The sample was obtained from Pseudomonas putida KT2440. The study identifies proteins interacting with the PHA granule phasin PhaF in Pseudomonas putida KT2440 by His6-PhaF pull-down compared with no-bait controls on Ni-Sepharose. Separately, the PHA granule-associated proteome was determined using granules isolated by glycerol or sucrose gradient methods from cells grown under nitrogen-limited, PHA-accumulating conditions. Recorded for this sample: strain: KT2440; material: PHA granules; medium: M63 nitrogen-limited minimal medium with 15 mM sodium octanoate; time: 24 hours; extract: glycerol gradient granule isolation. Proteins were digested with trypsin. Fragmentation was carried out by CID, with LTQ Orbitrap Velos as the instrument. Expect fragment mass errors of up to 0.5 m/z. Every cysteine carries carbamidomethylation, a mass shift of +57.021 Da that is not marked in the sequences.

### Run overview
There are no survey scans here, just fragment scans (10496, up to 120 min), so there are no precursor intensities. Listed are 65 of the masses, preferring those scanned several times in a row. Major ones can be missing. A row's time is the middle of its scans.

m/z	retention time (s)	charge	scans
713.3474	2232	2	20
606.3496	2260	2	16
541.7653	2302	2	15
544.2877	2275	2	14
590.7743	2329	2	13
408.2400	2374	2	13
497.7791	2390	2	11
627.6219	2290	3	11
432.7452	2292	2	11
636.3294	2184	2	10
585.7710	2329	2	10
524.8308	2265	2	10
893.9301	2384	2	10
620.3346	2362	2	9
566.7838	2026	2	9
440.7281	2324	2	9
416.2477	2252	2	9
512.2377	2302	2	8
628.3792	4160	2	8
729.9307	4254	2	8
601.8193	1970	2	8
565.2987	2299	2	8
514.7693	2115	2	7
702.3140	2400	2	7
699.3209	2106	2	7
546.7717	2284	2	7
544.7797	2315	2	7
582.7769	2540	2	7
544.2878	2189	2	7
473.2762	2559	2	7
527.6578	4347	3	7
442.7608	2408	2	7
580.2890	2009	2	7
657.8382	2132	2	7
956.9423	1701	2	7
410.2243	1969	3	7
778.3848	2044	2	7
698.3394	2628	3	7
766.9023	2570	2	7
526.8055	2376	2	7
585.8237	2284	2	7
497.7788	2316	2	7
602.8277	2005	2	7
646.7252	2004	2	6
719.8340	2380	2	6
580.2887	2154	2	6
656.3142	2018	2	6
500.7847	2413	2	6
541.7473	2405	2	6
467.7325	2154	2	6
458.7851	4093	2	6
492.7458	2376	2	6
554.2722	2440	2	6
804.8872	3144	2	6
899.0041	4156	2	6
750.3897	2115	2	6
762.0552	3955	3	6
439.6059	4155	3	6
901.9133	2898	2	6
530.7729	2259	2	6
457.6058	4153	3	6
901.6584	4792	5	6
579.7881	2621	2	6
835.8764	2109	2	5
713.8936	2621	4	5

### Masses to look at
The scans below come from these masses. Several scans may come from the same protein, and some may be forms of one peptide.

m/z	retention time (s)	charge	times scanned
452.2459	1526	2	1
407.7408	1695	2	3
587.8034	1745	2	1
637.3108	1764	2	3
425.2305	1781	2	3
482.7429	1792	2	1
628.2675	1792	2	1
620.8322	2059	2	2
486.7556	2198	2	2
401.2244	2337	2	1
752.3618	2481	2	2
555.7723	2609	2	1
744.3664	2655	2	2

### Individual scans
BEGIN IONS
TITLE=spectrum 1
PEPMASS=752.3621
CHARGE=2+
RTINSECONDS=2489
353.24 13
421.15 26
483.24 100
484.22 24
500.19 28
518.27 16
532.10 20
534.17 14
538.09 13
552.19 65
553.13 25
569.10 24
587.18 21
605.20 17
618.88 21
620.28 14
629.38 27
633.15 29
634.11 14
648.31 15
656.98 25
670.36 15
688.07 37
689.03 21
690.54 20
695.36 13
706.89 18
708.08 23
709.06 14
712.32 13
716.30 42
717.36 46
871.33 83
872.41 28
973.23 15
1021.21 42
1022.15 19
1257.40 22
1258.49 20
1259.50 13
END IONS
Rank 1: VM(ox)LGDTPYQPNPR
Confidence in the match: fairly confident
Other possibilities: none in contention
Protein: Poly(3-hydroxyalkanoate) polymerase 2 (phaC-II, Q88D23)
Peak identities: 483.24 is y4 | 871.33 is y7 | 1257.40 is y11 | 629.38 is y11(2+) | 532.10 is b5 | 633.15 is b6 | 1021.21 is b9 | 712.32 is b7-H2O | 605.20 is a6 | 484.22 is y4+i | 634.11 is b6+i | 872.41 is y7+i | 1022.15 is b9+i | 1258.49 is y11+i

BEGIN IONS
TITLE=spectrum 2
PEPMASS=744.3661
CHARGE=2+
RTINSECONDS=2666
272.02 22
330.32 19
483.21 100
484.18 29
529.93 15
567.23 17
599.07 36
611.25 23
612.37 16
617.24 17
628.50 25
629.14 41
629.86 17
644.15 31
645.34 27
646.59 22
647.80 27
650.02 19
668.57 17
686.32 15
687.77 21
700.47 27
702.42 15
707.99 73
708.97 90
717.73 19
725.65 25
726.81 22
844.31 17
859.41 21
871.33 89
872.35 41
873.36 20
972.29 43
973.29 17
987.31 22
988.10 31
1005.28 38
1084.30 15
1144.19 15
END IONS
Compared with scan 1, this peptide measures about 15.99 Da lighter. Shared peaks include scan 1's y4, y7 and y11(2+). Moved by the same mass: that scan's b6 to 617.24, b9 to 1005.28.
Rank 1: VMLGDTPYQPNPR
Confidence in the match: confident
Other possibilities: none in contention
Protein: Poly(3-hydroxyalkanoate) polymerase 2 (phaC-II, Q88D23)
Peak identities: 272.02 is y2 | 483.21 is y4 | 611.25 is y5 | 871.33 is y7 | 972.29 is y8 | 629.14 is y11(2+) | 617.24 is b6 | 1005.28 is b9 | 987.31 is b9-H2O | 484.18 is y4+i | 872.35 is y7+i | 973.29 is y8+i

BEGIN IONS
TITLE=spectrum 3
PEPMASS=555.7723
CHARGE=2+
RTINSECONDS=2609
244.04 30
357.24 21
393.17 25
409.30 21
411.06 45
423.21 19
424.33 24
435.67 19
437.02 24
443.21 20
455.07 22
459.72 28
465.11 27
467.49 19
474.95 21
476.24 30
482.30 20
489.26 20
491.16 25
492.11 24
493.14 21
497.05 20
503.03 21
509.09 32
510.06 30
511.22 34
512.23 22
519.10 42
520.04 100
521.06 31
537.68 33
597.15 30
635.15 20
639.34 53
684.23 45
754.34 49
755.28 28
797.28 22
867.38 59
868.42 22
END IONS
Rank 1: DQLDYSTLR
Confidence in the match: confident
Other possibilities: none in contention
Protein: Efflux membrane fusion protein, RND family (PP_5174, Q88CK6)
Peak identities: 476.24 is y4 | 639.34 is y5 | 754.34 is y6 | 867.38 is y7 | 244.04 is b2 | 357.24 is b3 | 635.15 is b5 | 455.07 is b4-NH3 | 755.28 is y6+i | 868.42 is y7+i

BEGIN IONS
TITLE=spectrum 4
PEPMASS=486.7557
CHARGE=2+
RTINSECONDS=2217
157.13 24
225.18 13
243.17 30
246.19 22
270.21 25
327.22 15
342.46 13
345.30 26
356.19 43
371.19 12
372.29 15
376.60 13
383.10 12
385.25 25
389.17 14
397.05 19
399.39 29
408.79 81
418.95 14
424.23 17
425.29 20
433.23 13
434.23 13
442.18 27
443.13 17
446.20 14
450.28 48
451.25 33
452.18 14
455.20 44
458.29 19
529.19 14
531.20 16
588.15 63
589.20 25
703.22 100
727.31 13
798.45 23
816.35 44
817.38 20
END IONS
Rank 1: GVLDGGEVAR
Confidence in the match: confident
Other possibilities: none in contention
Protein: Poly(3-hydroxyalkanoate) polymerase 2 (phaC-II, Q88D23)
Peak identities: 246.19 is y2 | 345.30 is y3 | 531.20 is y5 | 588.15 is y6 | 703.22 is y7 | 816.35 is y8 | 408.79 is y8(2+) | 458.29 is y9(2+) | 157.13 is b2 | 270.21 is b3 | 385.25 is b4 | 442.18 is b5 | 727.31 is b8 | 798.45 is b9 | 327.22 is y3-H2O | 424.23 is b5-H2O | 589.20 is y6+i | 817.38 is y8+i

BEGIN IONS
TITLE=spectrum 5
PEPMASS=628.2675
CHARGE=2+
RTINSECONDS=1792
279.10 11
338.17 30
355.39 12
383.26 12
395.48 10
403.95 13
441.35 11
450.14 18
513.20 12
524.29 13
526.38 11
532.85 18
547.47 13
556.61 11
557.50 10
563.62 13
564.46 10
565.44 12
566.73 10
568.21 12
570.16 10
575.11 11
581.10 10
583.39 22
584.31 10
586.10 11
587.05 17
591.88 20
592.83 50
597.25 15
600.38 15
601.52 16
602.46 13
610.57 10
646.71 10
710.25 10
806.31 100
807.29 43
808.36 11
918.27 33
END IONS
Rank 1: YDGNPGQADYR
Confidence in the match: confident
Other possibilities: none in contention
Protein: Lipopolysaccharide export system permease protein LptF (PP_0982, Q88P71)
Peak identities: 338.17 is y2 | 524.29 is y4 | 355.39 is y6(2+) | 806.31 is y7 | 403.95 is y7(2+) | 279.10 is b2 | 450.14 is b4 | 918.27 is b9 | 807.29 is y7+i

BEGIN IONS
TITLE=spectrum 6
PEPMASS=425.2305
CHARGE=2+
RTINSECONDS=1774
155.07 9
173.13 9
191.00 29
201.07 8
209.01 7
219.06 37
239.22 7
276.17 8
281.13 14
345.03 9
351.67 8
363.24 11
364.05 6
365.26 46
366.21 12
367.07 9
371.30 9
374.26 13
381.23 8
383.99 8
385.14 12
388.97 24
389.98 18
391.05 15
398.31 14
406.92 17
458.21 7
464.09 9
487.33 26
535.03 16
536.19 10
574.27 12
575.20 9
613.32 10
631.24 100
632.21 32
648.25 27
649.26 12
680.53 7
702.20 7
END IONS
Rank 1: FAGSIQAR
Confidence in the match: fairly confident
Other possibilities: none in contention
Protein: Efflux membrane fusion protein, RND family (PP_5174, Q88CK6)
Peak identities: 374.26 is y3 | 487.33 is y4 | 574.27 is y5 | 631.24 is y6 | 702.20 is y7 | 351.67 is y7(2+) | 219.06 is b2 | 276.17 is b3 | 363.24 is b4 | 613.32 is y6-H2O | 201.07 is b2-H2O | 345.03 is b4-H2O | 458.21 is b5-H2O | 191.00 is a2 | 632.21 is y6+i

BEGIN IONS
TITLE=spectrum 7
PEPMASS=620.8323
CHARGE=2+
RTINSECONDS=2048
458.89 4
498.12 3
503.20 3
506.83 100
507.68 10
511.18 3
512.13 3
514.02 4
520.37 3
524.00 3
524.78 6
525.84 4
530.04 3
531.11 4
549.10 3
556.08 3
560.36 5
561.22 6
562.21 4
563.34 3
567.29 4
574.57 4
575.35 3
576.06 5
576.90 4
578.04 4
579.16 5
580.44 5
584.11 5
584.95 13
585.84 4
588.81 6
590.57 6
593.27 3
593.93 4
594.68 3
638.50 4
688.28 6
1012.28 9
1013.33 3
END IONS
Rank 1: unidentified

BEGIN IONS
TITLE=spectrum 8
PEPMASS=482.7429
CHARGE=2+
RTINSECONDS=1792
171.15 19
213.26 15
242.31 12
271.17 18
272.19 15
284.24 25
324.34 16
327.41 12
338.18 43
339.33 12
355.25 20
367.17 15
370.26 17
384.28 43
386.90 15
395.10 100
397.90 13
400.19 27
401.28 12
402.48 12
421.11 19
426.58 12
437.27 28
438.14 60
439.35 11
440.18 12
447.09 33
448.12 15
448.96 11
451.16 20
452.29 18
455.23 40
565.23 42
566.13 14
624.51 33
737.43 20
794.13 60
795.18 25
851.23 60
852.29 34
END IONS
Rank 1: LGGGDQVYR
Confidence in the match: confident
Other possibilities: none in contention
Protein: Lipoprotein (PP_4961, Q88D66)
Peak identities: 338.18 is y2 | 437.27 is y3 | 565.23 is y4 | 737.43 is y6 | 794.13 is y7 | 397.90 is y7(2+) | 851.23 is y8 | 171.15 is b2 | 400.19 is b5 | 566.13 is y4+i | 795.18 is y7+i | 852.29 is y8+i

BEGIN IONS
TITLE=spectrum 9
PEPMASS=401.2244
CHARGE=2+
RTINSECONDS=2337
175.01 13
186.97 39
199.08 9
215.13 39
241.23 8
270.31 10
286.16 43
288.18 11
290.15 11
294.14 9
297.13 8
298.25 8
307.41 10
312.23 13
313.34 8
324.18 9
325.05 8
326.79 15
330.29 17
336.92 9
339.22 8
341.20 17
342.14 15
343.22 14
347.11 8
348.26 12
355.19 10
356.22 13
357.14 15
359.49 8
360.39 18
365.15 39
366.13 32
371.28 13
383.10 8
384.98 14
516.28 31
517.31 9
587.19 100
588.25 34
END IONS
Rank 1: DVALIDR
Confidence in the match: fairly confident
Other possibilities: none in contention
Protein: Efflux membrane fusion protein, RND family (PP_5174, Q88CK6)
Peak identities: 175.01 is y1 | 290.15 is y2 | 516.28 is y4 | 587.19 is y5 | 294.14 is y5(2+) | 215.13 is b2 | 286.16 is b3 | 186.97 is a2 | 517.31 is y4+i | 588.25 is y5+i

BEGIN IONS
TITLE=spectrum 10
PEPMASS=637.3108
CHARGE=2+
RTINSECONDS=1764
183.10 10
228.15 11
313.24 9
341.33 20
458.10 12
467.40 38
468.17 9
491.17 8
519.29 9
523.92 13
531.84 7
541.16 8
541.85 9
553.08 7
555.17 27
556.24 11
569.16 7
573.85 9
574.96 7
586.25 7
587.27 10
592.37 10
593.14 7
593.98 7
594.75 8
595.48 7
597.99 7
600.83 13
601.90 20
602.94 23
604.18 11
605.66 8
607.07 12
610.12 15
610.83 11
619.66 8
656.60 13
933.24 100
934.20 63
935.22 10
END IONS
Rank 1: GAVIPESCNAQK
Confidence in the match: doubtful
Other possibilities: none in contention
Protein: Cytochrome C (PP_1659, Q88MB5), if the peptide is right
Peak identities: 933.24 is y8 | 467.40 is y8(2+) | 523.92 is y9(2+) | 228.15 is b3 | 341.33 is b4 | 313.24 is a4 | 934.20 is y8+i

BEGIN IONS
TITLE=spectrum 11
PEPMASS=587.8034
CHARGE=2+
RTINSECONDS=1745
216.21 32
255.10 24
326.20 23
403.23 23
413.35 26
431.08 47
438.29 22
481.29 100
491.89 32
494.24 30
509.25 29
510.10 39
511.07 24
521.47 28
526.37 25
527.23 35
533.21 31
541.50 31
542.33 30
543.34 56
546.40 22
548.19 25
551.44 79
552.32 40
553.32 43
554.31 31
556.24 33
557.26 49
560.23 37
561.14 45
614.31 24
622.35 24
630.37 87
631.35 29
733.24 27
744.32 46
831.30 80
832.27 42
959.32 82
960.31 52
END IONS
Rank 1: NTGASNPSSIVK
Confidence in the match: fairly confident
Other possibilities: none in contention
Protein: Uncharacterized protein (PP_1959, Q88LH3)
Peak identities: 533.21 is y5 | 630.37 is y6 | 744.32 is y7 | 831.30 is y8 | 959.32 is y10 | 216.21 is b2 | 431.08 is b5 | 255.10 is b3-H2O | 326.20 is b4-H2O | 403.23 is a5 | 631.35 is y6+i | 832.27 is y8+i | 960.31 is y10+i

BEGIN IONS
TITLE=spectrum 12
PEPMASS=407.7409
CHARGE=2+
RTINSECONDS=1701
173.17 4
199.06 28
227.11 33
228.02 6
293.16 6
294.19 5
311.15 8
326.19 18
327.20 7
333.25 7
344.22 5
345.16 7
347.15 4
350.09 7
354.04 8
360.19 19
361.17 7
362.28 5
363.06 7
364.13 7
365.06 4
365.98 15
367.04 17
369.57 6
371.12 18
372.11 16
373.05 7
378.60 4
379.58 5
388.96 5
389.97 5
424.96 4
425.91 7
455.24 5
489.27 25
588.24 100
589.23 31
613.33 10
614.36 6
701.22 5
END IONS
Rank 1: ILVEGQR
Confidence in the match: fairly confident
Other possibilities: none in contention
Protein: Cold-shock protein (PP_1209, Q88NJ8)
Peak identities: 360.19 is y3 | 489.27 is y4 | 588.24 is y5 | 227.11 is b2 | 326.19 is b3 | 455.24 is b4 | 199.06 is a2 | 589.23 is y5+i

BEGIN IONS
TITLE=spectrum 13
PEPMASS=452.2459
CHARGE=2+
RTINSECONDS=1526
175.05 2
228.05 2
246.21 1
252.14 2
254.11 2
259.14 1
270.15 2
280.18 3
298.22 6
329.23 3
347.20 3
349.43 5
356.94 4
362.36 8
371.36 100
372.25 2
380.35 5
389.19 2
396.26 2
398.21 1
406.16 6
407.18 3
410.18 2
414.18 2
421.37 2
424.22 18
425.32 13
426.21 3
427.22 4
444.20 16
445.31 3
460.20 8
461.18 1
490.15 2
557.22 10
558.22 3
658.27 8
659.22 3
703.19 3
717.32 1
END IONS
Rank 1: GSTTLPATR
Confidence in the match: confident
Other possibilities: none in contention
Protein: Poly(3-hydroxyalkanoate) polymerase 2 (phaC-II, Q88D23)
Peak identities: 175.05 is y1 | 444.20 is y4 | 658.27 is y6 | 380.35 is y7(2+) | 424.22 is y8(2+) | 460.20 is b5 | 427.22 is y4-NH3 | 371.36 is y7-H2O(2+) | 228.05 is b3-H2O | 557.22 is b6 or y5 | 445.31 is y4+i | 461.18 is b5+i | 659.22 is y6+i

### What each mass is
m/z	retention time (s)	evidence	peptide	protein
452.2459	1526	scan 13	GSTTLPATR	phaC-II
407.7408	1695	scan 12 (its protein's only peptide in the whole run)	ILVEGQR	Cold-shock protein (Q88NJ8) (rests on one peptide)
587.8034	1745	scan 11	NTGASNPSSIVK	Uncharacterized protein (Q88LH3)
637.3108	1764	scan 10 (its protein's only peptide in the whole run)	GAVIPESCNAQK (only a guess)	Cytochrome C (Q88MB5), if the peptide is right (rests on one peptide)
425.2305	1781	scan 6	FAGSIQAR	Efflux membrane fusion protein, RND family (Q88CK6)
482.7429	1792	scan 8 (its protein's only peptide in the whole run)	LGGGDQVYR	Lipoprotein (Q88D66) (rests on one peptide)
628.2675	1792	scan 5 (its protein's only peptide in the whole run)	YDGNPGQADYR	Lipopolysaccharide export system permease protein LptF (Q88P71) (rests on one peptide)
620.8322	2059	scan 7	unknown	-
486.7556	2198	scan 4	GVLDGGEVAR	phaC-II
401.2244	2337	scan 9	DVALIDR	Efflux membrane fusion protein, RND family (Q88CK6)
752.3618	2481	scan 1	VM(ox)LGDTPYQPNPR	phaC-II
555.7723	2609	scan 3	DQLDYSTLR	Efflux membrane fusion protein, RND family (Q88CK6)
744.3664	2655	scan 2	VMLGDTPYQPNPR	phaC-II

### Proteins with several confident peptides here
- Scans 1, 2, 4 and 13: 3 peptides of Poly(3-hydroxyalkanoate) polymerase 2 (phaC-II, Q88D23). These scans cover residues 8-16, 63-75 and 356-365 of its 560 residues.
- Scans 3, 6 and 9: 3 peptides of Efflux membrane fusion protein, RND family (PP_5174, Q88CK6). These scans cover residues 46-53, 159-167 and 311-317 of its 355 residues.